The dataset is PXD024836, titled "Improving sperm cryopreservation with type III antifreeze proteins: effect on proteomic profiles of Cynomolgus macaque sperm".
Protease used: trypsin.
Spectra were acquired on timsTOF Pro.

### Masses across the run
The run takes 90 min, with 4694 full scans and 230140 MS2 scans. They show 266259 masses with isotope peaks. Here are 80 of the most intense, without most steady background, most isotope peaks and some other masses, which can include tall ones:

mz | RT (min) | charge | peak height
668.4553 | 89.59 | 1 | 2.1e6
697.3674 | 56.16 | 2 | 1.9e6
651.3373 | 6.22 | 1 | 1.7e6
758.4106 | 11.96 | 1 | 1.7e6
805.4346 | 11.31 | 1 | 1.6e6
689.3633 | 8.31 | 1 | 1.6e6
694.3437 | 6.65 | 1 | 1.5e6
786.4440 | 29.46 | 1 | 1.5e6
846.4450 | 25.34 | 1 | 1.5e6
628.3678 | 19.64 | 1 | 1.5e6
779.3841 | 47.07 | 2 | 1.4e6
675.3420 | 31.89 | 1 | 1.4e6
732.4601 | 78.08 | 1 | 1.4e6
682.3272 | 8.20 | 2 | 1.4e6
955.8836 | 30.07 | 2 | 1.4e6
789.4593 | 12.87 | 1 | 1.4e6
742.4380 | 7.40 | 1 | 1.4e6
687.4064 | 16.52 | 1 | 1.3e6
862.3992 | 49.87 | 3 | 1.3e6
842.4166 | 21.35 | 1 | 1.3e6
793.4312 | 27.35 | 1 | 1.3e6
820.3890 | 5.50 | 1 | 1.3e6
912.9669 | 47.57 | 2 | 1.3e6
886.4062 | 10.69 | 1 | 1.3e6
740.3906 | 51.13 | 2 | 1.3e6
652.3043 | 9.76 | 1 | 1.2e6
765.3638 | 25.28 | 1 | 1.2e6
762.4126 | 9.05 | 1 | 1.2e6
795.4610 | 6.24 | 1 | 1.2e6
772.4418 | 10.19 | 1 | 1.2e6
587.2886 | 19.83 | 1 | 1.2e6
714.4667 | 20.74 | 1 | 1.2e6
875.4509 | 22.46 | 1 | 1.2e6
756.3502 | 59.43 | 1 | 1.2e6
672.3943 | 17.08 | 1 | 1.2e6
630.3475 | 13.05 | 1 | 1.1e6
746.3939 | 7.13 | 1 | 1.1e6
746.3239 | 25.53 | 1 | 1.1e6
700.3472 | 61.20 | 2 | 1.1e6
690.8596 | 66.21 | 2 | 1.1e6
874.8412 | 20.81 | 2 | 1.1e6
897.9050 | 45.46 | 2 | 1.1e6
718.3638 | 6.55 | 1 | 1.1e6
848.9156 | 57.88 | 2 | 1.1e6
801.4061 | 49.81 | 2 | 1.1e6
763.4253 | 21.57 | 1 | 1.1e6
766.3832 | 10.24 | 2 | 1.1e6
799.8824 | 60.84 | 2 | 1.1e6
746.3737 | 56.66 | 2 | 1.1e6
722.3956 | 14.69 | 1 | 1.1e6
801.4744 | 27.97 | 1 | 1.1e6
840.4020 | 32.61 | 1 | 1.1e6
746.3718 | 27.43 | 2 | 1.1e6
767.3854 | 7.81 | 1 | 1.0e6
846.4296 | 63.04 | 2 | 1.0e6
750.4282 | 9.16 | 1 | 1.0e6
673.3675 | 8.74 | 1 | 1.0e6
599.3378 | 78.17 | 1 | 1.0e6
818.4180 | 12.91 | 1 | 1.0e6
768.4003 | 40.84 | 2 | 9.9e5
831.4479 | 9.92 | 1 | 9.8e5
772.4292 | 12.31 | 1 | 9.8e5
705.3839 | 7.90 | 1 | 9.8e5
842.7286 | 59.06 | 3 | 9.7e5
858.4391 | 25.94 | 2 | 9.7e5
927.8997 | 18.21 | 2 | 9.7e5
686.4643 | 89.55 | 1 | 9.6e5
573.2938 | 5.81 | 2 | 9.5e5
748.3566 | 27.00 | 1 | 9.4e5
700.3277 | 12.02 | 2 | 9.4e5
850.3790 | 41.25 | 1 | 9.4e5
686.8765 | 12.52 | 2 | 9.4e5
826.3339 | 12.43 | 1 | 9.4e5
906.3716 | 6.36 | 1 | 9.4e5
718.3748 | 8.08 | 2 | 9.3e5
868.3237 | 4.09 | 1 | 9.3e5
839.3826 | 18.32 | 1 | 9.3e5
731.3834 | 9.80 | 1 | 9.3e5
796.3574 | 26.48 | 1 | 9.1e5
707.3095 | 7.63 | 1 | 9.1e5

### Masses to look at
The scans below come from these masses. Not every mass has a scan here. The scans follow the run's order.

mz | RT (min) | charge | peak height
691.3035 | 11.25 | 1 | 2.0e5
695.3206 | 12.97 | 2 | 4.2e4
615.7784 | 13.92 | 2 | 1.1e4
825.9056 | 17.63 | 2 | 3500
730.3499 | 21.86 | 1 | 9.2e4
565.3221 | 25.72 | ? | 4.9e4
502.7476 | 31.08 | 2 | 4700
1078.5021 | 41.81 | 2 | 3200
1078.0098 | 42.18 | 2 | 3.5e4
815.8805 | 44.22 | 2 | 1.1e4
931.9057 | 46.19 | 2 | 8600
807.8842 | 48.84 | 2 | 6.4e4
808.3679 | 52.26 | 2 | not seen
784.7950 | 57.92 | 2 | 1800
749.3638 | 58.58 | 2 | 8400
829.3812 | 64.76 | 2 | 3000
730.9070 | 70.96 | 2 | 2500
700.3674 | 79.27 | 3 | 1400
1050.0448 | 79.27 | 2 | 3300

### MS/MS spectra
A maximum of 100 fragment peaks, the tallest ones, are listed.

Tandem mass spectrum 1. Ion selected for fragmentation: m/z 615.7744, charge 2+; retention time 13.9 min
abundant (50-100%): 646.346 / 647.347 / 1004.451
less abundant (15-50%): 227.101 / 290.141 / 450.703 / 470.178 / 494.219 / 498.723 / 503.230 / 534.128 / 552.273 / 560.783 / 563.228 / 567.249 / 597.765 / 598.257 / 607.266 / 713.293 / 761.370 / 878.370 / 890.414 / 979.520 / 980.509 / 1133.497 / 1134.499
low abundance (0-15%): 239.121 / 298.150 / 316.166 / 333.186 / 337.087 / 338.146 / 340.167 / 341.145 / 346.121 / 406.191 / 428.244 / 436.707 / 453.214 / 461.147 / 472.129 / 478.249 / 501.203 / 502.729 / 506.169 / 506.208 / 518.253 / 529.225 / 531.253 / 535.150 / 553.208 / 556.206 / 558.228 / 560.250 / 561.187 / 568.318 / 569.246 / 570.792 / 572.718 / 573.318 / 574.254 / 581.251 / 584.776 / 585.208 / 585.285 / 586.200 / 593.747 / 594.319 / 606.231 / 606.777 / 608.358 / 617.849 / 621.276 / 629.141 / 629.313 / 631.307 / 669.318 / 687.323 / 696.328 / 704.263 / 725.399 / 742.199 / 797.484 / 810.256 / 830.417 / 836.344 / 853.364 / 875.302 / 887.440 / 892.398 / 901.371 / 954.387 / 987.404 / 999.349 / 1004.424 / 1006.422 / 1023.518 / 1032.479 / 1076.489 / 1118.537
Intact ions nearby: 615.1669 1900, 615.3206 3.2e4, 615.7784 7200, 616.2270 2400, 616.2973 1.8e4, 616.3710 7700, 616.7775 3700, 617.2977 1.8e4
Fragment annotation: 227.101 (b_2), 290.141 (y_2), 341.145 (b_3), 436.707 (y_7-H2O^2), 470.178 (b_4), 494.219 (y_8-NH3^2), 502.729 (y_8^2), 518.253 (y_4), 567.249 (y_9^2), 585.208 (b_5), 606.777 (precursor-H2O^2), 607.266 (precursor-NH3^2), 629.313 (y_5-NH3), 646.346 (y_5), 713.293 (b_6), 761.370 (y_6), 890.414 (y_7), 1004.451 (y_8), 1133.497 (y_9), 1134.499 (y_9 13C)
Peptide call: PENEDKVEDR - 0.99

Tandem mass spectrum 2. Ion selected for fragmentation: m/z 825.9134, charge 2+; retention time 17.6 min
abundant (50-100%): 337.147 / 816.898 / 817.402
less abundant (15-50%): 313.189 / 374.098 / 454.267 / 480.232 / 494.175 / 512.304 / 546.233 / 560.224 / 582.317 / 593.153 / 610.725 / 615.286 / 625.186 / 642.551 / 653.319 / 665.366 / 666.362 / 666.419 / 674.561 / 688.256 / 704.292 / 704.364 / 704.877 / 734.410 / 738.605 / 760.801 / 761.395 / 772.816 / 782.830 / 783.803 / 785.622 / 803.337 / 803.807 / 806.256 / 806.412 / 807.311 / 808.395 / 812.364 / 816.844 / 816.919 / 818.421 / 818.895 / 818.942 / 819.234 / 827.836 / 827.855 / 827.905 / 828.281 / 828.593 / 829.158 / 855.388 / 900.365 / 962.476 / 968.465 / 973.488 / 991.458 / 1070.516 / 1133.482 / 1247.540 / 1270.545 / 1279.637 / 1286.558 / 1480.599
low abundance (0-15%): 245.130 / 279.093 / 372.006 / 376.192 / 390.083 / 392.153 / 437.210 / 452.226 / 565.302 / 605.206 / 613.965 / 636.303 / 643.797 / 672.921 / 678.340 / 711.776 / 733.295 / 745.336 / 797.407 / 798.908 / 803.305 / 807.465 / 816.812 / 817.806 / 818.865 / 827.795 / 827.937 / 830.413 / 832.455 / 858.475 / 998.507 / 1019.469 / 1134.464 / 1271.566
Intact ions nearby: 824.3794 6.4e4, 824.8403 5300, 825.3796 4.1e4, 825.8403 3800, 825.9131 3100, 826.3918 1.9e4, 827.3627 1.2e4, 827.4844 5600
Fragment annotation: 565.302 (b_5-NH3), 582.317 (b_5), 636.303 (y_5-NH3), 653.319 (y_5), 665.366 (b_6-H2O), 704.364 (y_12^2), 761.395 (y_13^2), 816.919 (precursor-H2O^2), 817.402 (precursor-NH3^2), 855.388 (y_7), 968.465 (y_8), 998.507 (b_9), 1279.637 (y_11)
Peptide call: ENKPLTLSDYQTNK - 0.80

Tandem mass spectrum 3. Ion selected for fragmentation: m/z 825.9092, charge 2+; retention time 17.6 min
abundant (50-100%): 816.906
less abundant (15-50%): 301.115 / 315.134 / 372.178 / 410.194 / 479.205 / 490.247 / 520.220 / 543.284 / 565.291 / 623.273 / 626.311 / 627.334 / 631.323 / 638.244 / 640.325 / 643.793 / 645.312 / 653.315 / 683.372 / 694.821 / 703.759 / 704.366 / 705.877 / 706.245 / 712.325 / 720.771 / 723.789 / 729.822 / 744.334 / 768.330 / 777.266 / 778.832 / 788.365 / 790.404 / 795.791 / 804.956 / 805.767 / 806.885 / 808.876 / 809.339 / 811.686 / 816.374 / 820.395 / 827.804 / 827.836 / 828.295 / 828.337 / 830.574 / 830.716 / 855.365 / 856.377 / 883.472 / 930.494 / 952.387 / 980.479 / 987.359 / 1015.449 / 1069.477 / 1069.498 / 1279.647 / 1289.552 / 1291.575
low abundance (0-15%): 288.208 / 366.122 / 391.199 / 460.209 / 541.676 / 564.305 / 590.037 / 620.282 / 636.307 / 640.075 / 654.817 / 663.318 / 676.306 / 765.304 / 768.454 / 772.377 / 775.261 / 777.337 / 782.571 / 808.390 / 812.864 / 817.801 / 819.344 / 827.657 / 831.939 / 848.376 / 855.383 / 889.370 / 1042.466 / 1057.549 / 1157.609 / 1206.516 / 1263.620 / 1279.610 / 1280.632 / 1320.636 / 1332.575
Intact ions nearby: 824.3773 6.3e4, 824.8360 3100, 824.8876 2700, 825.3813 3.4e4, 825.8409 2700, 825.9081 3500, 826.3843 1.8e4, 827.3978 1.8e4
Fragment annotation: 366.122 (internal SDY), 372.178 (b_3), 479.205 (internal LSDY), 490.247 (y_4), 564.305 (b_5-H2O), 565.291 (b_5-NH3), 631.323 (y_11-H2O^2), 636.307 (b_11-H2O^2), 640.325 (y_11^2), 645.312 (b_11^2), 653.315 (y_5), 683.372 (b_6), 704.366 (y_12^2), 744.334 (b_13-NH3^2), 768.330 (y_6), 816.906 (precursor-H2O^2), 855.383 (y_7), 883.472 (b_8), 980.479 (b_9-H2O), 1069.498 (y_9), 1279.647 (y_11)
Peptide call: ENKPLTLSDYQTNK - 0.99

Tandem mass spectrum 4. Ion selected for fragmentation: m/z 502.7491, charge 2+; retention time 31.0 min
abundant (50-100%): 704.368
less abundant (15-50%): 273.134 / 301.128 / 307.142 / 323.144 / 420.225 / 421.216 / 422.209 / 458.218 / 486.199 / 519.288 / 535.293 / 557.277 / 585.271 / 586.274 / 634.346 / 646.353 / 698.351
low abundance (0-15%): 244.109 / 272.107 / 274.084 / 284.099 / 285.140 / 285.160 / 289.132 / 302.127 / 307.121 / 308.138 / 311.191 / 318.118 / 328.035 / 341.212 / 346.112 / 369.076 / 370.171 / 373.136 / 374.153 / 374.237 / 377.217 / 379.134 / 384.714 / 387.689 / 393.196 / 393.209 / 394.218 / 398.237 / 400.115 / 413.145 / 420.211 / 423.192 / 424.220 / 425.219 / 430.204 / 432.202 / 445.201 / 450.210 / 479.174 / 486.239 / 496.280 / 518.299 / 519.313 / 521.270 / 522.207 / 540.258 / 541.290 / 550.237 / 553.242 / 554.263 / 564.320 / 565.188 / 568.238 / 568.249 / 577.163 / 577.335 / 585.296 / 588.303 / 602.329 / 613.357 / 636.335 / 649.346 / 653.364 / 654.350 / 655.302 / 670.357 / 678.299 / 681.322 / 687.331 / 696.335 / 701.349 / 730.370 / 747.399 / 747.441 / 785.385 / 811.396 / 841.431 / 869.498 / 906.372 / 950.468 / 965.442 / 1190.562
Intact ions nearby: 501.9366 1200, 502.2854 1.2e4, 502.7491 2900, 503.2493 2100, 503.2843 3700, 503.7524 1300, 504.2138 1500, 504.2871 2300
Fragment annotation: 273.134 (a_2), 289.132 (y_2-H2O), 301.128 (b_2), 307.142 (y_2), 323.144 (internal HGQ), 341.212 (internal QVL), 398.237 (internal GQVL), 420.225 (y_3), 421.216 (y_7^2), 422.209 (internal HGQV), 486.199 (b_4), 519.288 (y_4), 557.277 (a_5), 568.249 (b_5-NH3), 585.271 (b_5), 670.357 (a_6), 681.322 (b_6-NH3), 687.331 (y_6-NH3), 698.351 (b_6), 704.368 (y_6), 841.431 (y_7)
Peptide call: YHGQVLC[Carbamidomethyl]K - 0.98

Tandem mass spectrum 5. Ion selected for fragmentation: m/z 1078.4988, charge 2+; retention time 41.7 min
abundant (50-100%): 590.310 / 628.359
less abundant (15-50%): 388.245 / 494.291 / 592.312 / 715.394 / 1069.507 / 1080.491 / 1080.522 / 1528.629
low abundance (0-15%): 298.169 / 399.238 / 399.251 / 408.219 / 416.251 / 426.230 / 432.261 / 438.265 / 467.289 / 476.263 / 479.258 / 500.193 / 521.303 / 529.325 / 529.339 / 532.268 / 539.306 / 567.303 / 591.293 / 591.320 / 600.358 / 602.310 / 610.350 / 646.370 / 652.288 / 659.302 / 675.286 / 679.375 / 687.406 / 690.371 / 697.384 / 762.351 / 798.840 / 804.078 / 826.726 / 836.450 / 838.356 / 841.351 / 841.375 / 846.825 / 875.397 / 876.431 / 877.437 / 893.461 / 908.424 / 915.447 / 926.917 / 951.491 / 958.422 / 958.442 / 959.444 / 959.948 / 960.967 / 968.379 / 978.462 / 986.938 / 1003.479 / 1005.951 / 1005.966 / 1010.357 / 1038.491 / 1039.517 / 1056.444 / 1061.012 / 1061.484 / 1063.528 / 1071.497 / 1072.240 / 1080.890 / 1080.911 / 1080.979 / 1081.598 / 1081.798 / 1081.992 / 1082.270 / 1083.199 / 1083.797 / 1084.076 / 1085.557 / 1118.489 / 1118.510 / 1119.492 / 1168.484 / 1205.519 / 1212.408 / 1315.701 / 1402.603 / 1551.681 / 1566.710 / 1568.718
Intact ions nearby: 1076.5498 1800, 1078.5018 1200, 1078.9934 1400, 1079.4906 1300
Fragment annotation: 426.230 (b_5-H2O), 476.263 (y_4), 539.306 (b_6-H2O), 590.310 (y_5), 610.350 (b_7-H2O), 628.359 (b_7), 697.384 (b_8-H2O), 715.394 (b_8), 836.450 (y_7), 951.491 (y_8), 1003.479 (b_10), 1038.491 (y_9), 1069.507 (precursor-H2O^2), 1118.510 (b_11), 1205.519 (b_12), 1528.629 (y_13), 1566.710 (b_15)
Peptide call: ALGTTLASC[Carbamidomethyl]QDSDFVNSQ[Deamidated]IK - 0.30; ALGTTLASC[Carbamidomethyl]QDSDFVN[Deamidated]SQIK - 0.25

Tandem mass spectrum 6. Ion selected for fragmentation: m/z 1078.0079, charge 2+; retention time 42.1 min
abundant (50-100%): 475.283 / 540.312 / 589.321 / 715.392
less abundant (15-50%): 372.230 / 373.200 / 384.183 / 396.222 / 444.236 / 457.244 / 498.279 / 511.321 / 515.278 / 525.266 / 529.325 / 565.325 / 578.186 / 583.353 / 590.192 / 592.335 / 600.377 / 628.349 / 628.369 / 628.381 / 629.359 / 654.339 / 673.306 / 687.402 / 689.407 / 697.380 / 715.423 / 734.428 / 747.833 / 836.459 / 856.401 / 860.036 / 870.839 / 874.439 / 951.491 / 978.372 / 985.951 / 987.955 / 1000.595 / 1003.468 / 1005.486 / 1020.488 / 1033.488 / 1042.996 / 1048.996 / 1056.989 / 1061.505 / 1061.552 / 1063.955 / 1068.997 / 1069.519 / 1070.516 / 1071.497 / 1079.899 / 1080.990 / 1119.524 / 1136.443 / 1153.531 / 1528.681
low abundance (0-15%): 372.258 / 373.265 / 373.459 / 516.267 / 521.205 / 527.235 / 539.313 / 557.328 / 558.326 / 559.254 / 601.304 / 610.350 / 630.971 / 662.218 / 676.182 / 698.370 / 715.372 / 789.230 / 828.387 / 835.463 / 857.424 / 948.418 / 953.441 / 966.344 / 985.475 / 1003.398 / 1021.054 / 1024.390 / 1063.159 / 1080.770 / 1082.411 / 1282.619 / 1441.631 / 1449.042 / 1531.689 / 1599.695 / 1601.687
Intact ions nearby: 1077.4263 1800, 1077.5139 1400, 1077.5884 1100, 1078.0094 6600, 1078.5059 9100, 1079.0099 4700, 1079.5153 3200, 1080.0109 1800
Fragment annotation: 444.236 (b_5), 475.283 (y_4), 539.313 (b_6-H2O), 557.328 (b_6), 589.321 (y_5), 610.350 (b_7-H2O), 628.369 (b_7), 687.402 (a_8), 697.380 (b_8-H2O), 715.392 (b_8), 835.463 (y_7), 856.401 (y_15^2), 857.424 (b_9-H2O), 948.418 (y_17-H2O^2), 985.475 (b_10-H2O), 985.951 (y_18^2), 1003.468 (b_10), 1020.488 (y_9-NH3), 1033.488 (y_19-H2O^2), 1068.997 (precursor-H2O^2), 1069.519 (precursor-NH3^2)
Peptide call: ALGTTLASC[Carbamidomethyl]QDSDFVNSQIK - 0.90

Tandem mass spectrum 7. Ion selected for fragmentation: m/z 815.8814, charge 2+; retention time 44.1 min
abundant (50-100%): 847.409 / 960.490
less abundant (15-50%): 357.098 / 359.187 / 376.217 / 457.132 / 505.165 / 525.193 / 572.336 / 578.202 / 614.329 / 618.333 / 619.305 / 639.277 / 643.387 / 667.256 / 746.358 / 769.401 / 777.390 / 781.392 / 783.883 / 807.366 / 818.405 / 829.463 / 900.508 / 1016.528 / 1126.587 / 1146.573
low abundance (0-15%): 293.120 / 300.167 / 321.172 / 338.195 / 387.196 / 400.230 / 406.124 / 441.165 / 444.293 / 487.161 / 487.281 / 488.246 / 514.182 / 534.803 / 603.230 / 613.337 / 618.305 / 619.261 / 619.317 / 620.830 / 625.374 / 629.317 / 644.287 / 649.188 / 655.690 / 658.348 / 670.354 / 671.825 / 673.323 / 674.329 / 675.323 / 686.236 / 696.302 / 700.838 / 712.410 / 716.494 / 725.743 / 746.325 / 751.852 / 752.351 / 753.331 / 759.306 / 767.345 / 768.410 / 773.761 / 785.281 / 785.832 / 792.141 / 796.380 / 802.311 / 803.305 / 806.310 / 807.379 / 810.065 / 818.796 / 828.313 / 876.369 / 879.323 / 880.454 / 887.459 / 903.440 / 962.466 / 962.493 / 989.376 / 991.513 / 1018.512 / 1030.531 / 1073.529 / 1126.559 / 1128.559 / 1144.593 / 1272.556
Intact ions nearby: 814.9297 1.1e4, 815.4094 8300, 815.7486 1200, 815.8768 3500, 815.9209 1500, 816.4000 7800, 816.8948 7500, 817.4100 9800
Fragment annotation: 444.293 (y_4), 487.161 (b_4-H2O), 505.165 (b_4), 620.830 (y_11^2), 643.387 (y_6), 783.883 (precursor-CH4SO^2), 785.281 (b_7-NH3), 802.311 (b_7), 807.366 (precursor-NH3^2), 829.463 (y_7), 900.508 (y_8), 1126.587 (y_10)
Peptide call: M[Oxidation]QDNPEAWAQGIVR - 0.90

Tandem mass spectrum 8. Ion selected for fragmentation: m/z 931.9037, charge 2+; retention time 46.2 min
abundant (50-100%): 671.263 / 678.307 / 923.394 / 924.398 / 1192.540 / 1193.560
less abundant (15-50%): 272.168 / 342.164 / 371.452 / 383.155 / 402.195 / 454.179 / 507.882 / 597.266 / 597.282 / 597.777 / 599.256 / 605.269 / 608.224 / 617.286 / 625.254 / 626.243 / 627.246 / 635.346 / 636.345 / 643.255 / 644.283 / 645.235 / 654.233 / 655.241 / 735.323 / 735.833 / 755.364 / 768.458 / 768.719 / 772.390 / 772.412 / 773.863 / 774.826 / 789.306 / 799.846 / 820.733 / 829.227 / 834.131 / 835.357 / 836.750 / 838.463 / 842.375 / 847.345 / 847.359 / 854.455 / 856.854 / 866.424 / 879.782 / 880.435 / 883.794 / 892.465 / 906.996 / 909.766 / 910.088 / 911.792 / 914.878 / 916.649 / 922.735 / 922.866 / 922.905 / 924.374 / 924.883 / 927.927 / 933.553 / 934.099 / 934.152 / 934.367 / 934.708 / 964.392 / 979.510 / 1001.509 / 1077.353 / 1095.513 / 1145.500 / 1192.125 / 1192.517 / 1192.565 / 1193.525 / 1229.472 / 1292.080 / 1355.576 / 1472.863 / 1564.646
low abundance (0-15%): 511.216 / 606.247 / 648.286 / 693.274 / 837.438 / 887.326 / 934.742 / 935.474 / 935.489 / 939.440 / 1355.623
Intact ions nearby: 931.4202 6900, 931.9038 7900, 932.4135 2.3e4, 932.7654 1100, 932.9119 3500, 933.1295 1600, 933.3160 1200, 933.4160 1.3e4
Fragment annotation: 272.168 (y_2), 635.346 (y_5), 654.233 (b_5-NH3), 671.263 (b_5), 678.307 (y_10^2), 735.323 (y_11^2), 755.364 (y_6-NH3), 772.412 (y_6), 799.846 (y_12^2), 922.905 (precursor-H2O^2), 923.394 (precursor-NH3^2), 935.474 (y_7), 1095.513 (y_8), 1192.565 (y_9), 1355.623 (y_10)
Peptide call: YTENYPC[Carbamidomethyl]YHSYLPR - 0.99

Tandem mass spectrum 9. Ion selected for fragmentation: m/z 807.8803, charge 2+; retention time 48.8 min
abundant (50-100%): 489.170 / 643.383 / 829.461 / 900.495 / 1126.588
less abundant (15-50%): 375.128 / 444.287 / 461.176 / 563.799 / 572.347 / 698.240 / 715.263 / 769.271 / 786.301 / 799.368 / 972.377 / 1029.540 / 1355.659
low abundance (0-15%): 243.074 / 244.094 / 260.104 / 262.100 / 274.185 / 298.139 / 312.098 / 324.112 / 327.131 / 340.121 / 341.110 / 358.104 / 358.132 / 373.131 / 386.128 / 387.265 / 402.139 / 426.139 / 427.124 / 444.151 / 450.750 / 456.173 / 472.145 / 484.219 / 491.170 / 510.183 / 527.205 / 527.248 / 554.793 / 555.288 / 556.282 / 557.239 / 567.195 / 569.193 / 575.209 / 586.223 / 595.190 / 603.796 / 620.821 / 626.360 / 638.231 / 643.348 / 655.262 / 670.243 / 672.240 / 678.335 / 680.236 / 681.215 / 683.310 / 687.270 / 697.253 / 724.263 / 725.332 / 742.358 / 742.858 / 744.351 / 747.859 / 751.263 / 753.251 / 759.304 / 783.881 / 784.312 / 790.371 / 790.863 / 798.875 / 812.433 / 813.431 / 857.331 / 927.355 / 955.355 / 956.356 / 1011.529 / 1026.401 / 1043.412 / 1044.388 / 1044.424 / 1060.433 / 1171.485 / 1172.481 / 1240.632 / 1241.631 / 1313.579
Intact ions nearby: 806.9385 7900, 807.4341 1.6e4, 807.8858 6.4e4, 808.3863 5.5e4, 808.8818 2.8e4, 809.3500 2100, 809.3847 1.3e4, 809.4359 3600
Relative to scan 7, this peptide measures about 16.00 Da lighter. The peaks in common include that scan's y_4, y_6, y_7, y_8, y_10 and y_11^2. Moved by the same mass: scan 7's b_4 to 489.170, b_7 to 786.301.
Fragment annotation: 243.074 (b_2-NH3), 260.104 (b_2), 274.185 (y_2), 298.139 (internal PEA), 358.104 (b_3-NH3), 358.132 (internal QDN), 375.128 (b_3), 387.265 (y_3), 444.287 (y_4), 450.750 (y_8^2), 461.176 (a_4), 472.145 (b_4-NH3), 489.170 (b_4), 554.793 (y_10-H2O^2), 555.288 (y_10-NH3^2), 563.799 (y_10^2), 569.193 (b_5-NH3), 572.347 (y_5), 586.223 (b_5), 620.821 (y_11^2), 626.360 (y_6-NH3), 643.383 (y_6), 678.335 (y_12^2), 683.310 (internal PEAWAQ), 687.270 (a_6), 697.253 (b_6-H2O), 698.240 (b_6-NH3), 715.263 (b_6), 742.358 (y_13^2), 742.858 (y_13^2 13C), 769.271 (b_7-NH3), 786.301 (b_7), 798.875 (precursor-H2O^2), 799.368 (precursor-NH3^2), 812.433 (y_7-NH3), 829.461 (y_7), 900.495 (y_8), 955.355 (b_8-NH3), 972.377 (b_8), 1011.529 (y_9-H2O), 1026.401 (b_9-NH3), 1029.540 (y_9), 1043.412 (b_9), 1044.424 (b_9 13C), 1126.588 (y_10), 1171.485 (b_10), 1172.481 (b_10 13C), 1240.632 (y_11), 1241.631 (y_11 13C), 1355.659 (y_12)
Peptide call: MQDNPEAWAQGIVR - 0.99

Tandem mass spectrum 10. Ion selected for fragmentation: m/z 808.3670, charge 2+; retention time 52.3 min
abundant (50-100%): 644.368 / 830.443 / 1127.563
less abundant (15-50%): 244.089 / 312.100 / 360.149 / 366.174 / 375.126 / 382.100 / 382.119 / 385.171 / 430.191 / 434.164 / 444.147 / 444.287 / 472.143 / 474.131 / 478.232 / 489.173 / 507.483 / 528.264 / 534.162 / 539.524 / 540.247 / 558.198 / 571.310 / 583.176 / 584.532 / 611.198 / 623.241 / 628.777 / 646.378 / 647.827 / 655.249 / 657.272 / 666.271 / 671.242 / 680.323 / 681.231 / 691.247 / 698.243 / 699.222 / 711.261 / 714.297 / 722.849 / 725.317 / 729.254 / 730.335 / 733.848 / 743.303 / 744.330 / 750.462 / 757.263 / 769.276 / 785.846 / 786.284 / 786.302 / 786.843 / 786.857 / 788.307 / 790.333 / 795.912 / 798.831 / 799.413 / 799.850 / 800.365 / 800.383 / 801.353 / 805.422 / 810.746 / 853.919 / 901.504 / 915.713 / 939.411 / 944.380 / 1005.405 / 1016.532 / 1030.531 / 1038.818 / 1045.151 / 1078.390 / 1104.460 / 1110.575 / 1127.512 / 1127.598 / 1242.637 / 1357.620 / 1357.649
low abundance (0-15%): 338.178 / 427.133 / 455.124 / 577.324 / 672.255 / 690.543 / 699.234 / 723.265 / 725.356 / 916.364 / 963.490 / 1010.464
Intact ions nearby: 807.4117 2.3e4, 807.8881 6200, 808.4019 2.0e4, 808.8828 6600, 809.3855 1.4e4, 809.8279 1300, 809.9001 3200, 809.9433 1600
Relative to scan 9, this peptide measures about 0.97 Da heavier. Shared peaks include scan 9's b_3, b_4, b_7 and y_4. Moved by the same mass: that scan's y_6 to 644.368, y_7 to 830.443, y_9 to 1030.531.
Fragment annotation: 375.126 (b_3), 444.287 (y_4), 472.143 (b_4-NH3), 489.173 (b_4), 644.368 (y_6), 698.243 (b_6-NH3), 733.848 (y_13-H2O^2), 769.276 (b_7-NH3), 786.302 (b_7), 799.850 (precursor-NH3^2), 830.443 (y_7), 901.504 (y_8), 1030.531 (y_9), 1110.575 (y_10-NH3), 1127.598 (y_10)
Peptide call: MQDNPEAWAQ[Deamidated]GIVR - 0.98

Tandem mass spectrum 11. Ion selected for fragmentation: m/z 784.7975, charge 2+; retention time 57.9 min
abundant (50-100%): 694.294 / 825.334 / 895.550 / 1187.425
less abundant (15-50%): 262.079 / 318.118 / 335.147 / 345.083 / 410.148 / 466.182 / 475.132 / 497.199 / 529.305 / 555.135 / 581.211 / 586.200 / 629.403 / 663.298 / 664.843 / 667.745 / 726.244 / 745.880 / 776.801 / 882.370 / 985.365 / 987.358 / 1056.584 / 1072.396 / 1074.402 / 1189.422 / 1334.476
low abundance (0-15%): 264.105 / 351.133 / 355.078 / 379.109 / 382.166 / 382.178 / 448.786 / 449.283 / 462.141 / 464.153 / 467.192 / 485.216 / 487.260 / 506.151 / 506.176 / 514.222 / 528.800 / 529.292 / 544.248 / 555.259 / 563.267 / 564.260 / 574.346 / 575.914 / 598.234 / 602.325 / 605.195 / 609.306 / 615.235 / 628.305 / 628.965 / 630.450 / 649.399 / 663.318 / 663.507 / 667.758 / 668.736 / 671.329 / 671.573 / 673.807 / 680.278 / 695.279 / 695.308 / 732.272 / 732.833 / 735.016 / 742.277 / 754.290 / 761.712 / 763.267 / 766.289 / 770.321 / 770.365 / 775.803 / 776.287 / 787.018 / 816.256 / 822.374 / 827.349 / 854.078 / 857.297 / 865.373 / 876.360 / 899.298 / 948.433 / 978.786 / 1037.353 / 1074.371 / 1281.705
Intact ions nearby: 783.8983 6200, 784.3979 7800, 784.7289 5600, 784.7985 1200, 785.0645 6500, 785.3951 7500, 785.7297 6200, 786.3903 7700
Fragment annotation: 318.118 (y_2-NH3), 335.147 (y_2), 379.109 (internal SC[Carbamidomethyl]M), 382.178 (b_3), 466.182 (y_3), 497.199 (b_4), 581.211 (y_4), 667.745 (y_10^2), 694.294 (y_5), 726.244 (b_6-H2O), 732.272 (y_11-H2O^2), 776.287 (precursor-NH3^2), 825.334 (y_6), 857.297 (b_7-H2O), 985.365 (y_7), 1072.396 (y_8), 1187.425 (y_9), 1334.476 (y_10)
Peptide call: SFFDSC[Carbamidomethyl]MLDMC[Carbamidomethyl]R - 0.99

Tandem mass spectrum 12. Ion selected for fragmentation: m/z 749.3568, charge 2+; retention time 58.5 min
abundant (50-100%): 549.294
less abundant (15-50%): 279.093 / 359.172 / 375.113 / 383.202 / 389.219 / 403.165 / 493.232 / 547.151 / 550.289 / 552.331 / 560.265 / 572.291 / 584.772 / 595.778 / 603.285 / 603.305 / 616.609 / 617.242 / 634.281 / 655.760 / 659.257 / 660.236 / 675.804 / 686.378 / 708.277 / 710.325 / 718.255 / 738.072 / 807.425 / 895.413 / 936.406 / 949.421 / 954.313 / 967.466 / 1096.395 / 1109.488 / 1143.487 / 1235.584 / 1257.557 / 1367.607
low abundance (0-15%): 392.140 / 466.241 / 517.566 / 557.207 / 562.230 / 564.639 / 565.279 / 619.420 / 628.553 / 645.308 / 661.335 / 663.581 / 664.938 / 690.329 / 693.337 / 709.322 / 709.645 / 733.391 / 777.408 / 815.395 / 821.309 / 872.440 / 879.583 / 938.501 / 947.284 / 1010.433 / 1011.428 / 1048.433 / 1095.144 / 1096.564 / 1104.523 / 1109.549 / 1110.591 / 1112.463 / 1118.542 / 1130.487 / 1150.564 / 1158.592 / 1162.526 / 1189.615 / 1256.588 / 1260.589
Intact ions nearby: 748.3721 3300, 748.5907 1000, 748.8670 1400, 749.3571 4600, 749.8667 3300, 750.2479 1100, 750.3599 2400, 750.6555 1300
Fragment annotation: 389.219 (b_3), 549.294 (y_5), 603.305 (b_5), 709.322 (y_6), 895.413 (y_7), 949.421 (b_7), 1010.433 (y_8), 1109.488 (y_9), 1130.487 (b_9-NH3), 1256.588 (y_10), 1367.607 (y_11-NH3)
Peptide call: IQFVDWC[Carbamidomethyl]PTGFK - 0.99

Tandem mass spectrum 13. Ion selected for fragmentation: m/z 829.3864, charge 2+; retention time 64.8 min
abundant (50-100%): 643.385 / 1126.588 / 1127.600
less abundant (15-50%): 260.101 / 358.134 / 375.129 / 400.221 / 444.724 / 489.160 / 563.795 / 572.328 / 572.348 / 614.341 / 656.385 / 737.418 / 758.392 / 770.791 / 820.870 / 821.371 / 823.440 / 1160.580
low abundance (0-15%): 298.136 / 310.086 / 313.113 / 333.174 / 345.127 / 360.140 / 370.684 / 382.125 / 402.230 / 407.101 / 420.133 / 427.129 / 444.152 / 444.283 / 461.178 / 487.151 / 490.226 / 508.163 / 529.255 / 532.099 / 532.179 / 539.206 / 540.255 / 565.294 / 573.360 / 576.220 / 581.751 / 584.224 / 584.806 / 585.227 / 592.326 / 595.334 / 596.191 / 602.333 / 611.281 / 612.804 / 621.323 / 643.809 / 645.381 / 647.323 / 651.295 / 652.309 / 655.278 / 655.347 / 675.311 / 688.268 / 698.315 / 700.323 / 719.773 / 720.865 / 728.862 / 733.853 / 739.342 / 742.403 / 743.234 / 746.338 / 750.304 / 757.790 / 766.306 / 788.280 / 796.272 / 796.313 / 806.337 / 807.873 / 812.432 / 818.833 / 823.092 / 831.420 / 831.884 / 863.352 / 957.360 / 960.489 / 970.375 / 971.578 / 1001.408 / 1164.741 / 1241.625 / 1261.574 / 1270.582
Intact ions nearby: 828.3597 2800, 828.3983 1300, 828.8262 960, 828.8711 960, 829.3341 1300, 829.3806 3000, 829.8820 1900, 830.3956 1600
Fragment annotation: none made
Peptide call: unassigned

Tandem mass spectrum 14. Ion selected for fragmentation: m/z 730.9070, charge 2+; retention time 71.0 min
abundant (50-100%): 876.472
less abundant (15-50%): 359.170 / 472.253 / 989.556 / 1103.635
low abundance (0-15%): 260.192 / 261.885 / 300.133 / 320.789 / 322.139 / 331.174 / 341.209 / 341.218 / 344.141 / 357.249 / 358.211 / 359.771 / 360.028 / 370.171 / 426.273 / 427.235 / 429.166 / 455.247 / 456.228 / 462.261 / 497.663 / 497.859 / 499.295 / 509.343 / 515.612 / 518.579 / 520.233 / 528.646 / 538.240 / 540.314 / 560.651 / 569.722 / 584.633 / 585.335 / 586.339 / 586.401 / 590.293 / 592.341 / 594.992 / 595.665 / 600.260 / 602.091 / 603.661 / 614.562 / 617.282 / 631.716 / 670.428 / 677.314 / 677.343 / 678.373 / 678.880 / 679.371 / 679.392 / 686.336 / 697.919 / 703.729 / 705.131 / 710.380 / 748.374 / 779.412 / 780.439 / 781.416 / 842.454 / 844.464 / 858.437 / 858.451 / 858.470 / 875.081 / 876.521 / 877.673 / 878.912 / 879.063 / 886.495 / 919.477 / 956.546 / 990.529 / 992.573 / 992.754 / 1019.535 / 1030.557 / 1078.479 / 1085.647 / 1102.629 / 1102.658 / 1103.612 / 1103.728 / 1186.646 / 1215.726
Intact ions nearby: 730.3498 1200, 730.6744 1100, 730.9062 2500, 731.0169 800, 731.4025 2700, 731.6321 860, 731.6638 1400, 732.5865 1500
Fragment annotation: 260.192 (y_2), 331.174 (a_3), 357.249 (y_3), 358.211 (internal MLL), 359.170 (b_3), 472.253 (b_4), 520.233 (internal PTSFS), 585.335 (b_5), 617.282 (internal PTSFSP), 678.373 (y_6), 858.470 (y_8-H2O), 876.472 (y_8), 989.556 (y_9), 1102.629 (y_10), 1215.726 (y_11)
Peptide call: NMLLIPTSFSPLK - 0.99

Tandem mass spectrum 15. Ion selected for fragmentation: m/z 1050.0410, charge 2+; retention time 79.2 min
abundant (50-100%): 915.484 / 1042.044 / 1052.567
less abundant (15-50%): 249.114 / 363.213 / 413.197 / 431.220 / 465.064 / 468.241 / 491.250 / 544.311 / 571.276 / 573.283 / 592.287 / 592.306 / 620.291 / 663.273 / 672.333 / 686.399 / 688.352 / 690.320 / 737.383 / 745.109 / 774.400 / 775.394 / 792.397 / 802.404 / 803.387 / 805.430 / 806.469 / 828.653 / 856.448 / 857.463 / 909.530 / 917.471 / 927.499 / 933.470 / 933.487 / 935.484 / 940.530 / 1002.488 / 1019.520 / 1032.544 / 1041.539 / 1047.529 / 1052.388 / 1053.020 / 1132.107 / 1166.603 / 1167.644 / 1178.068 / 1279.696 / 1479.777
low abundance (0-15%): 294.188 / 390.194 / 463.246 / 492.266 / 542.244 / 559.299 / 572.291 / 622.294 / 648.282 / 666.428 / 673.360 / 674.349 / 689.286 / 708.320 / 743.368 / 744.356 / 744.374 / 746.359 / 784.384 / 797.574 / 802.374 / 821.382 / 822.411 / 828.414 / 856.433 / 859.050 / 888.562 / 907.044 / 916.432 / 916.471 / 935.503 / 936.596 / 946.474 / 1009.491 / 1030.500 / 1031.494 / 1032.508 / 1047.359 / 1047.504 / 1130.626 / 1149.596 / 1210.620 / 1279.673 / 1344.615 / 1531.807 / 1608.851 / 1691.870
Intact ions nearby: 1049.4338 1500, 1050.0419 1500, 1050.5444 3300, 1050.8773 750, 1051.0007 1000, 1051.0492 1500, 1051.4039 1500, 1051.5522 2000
Fragment annotation: 491.250 (b_4), 571.276 (y_4), 620.291 (b_5), 672.333 (y_5), 743.368 (y_6), 802.404 (b_7-H2O), 856.448 (y_7), 915.484 (b_8-H2O), 917.471 (y_16-NH3^2), 933.487 (b_8), 1030.500 (b_9-NH3), 1041.539 (precursor-NH3^2), 1042.044 (precursor-NH3^2 13C), 1047.529 (b_9), 1052.567 (y_9), 1149.596 (y_10-NH3), 1166.603 (y_10), 1279.696 (y_11), 1608.851 (y_14), 1691.870 (b_15)
Peptide call: TFIEESLLNPVIATYNFK - 0.99

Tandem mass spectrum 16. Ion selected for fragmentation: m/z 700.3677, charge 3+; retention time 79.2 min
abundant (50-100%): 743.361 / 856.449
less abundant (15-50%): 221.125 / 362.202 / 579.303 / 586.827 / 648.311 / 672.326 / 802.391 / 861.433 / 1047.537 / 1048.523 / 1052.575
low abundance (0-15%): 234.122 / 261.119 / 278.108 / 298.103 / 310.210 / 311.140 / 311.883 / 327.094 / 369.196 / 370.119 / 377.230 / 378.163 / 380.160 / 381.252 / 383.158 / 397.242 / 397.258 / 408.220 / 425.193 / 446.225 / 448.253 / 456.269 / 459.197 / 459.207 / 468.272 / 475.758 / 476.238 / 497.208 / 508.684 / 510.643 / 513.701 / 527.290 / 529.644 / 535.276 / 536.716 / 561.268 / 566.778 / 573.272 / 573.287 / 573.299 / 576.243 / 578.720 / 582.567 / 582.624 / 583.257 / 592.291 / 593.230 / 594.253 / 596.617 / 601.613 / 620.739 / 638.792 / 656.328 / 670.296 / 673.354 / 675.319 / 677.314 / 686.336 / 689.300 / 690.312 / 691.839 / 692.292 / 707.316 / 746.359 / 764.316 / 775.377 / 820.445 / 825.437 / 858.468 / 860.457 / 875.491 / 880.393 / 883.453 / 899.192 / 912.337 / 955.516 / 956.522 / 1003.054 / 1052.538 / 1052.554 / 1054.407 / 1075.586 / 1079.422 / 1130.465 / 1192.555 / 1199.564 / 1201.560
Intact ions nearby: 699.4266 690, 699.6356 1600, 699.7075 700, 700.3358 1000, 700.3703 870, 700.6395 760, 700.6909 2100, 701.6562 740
The same neutral mass as scan 15, in a different charge state and at about the same time. Shared peaks include that scan's b_9, y_5, y_6, y_7 and y_9.
Fragment annotation: 221.125 (a_2), 310.210 (internal PVI), 362.202 (b_3), 408.220 (y_3), 459.207 (internal IEES), 672.326 (y_5), 689.300 (b_6-H2O), 707.316 (b_6), 743.361 (y_6), 802.391 (b_7-H2O), 856.449 (y_7), 860.457 (y_15-H2O^2), 955.516 (y_8), 956.522 (y_8 13C), 1047.537 (b_9), 1052.575 (y_9)
Peptide call: TFIEESLLNPVIATYNFK - 0.90

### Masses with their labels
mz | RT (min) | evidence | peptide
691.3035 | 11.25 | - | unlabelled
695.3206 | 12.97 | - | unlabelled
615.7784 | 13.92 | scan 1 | PENEDKVEDR
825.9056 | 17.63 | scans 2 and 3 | ENKPLTLSDYQTNK
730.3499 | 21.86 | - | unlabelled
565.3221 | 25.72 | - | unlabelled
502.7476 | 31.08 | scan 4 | YHGQVLC[Carbamidomethyl]K
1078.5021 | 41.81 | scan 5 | ALGTTLASC[Carbamidomethyl]QDSDFVNSQ[Deamidated]IK (only a guess)
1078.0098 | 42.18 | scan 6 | ALGTTLASC[Carbamidomethyl]QDSDFVNSQIK
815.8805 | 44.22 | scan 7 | M[Oxidation]QDNPEAWAQGIVR
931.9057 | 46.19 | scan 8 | YTENYPC[Carbamidomethyl]YHSYLPR
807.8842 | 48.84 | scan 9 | MQDNPEAWAQGIVR
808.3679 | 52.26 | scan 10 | MQDNPEAWAQ[Deamidated]GIVR
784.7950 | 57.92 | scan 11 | SFFDSC[Carbamidomethyl]MLDMC[Carbamidomethyl]R
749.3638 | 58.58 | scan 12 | IQFVDWC[Carbamidomethyl]PTGFK
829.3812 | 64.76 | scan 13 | unlabelled
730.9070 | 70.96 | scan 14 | NMLLIPTSFSPLK
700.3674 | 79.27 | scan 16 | TFIEESLLNPVIATYNFK
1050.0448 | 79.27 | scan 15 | TFIEESLLNPVIATYNFK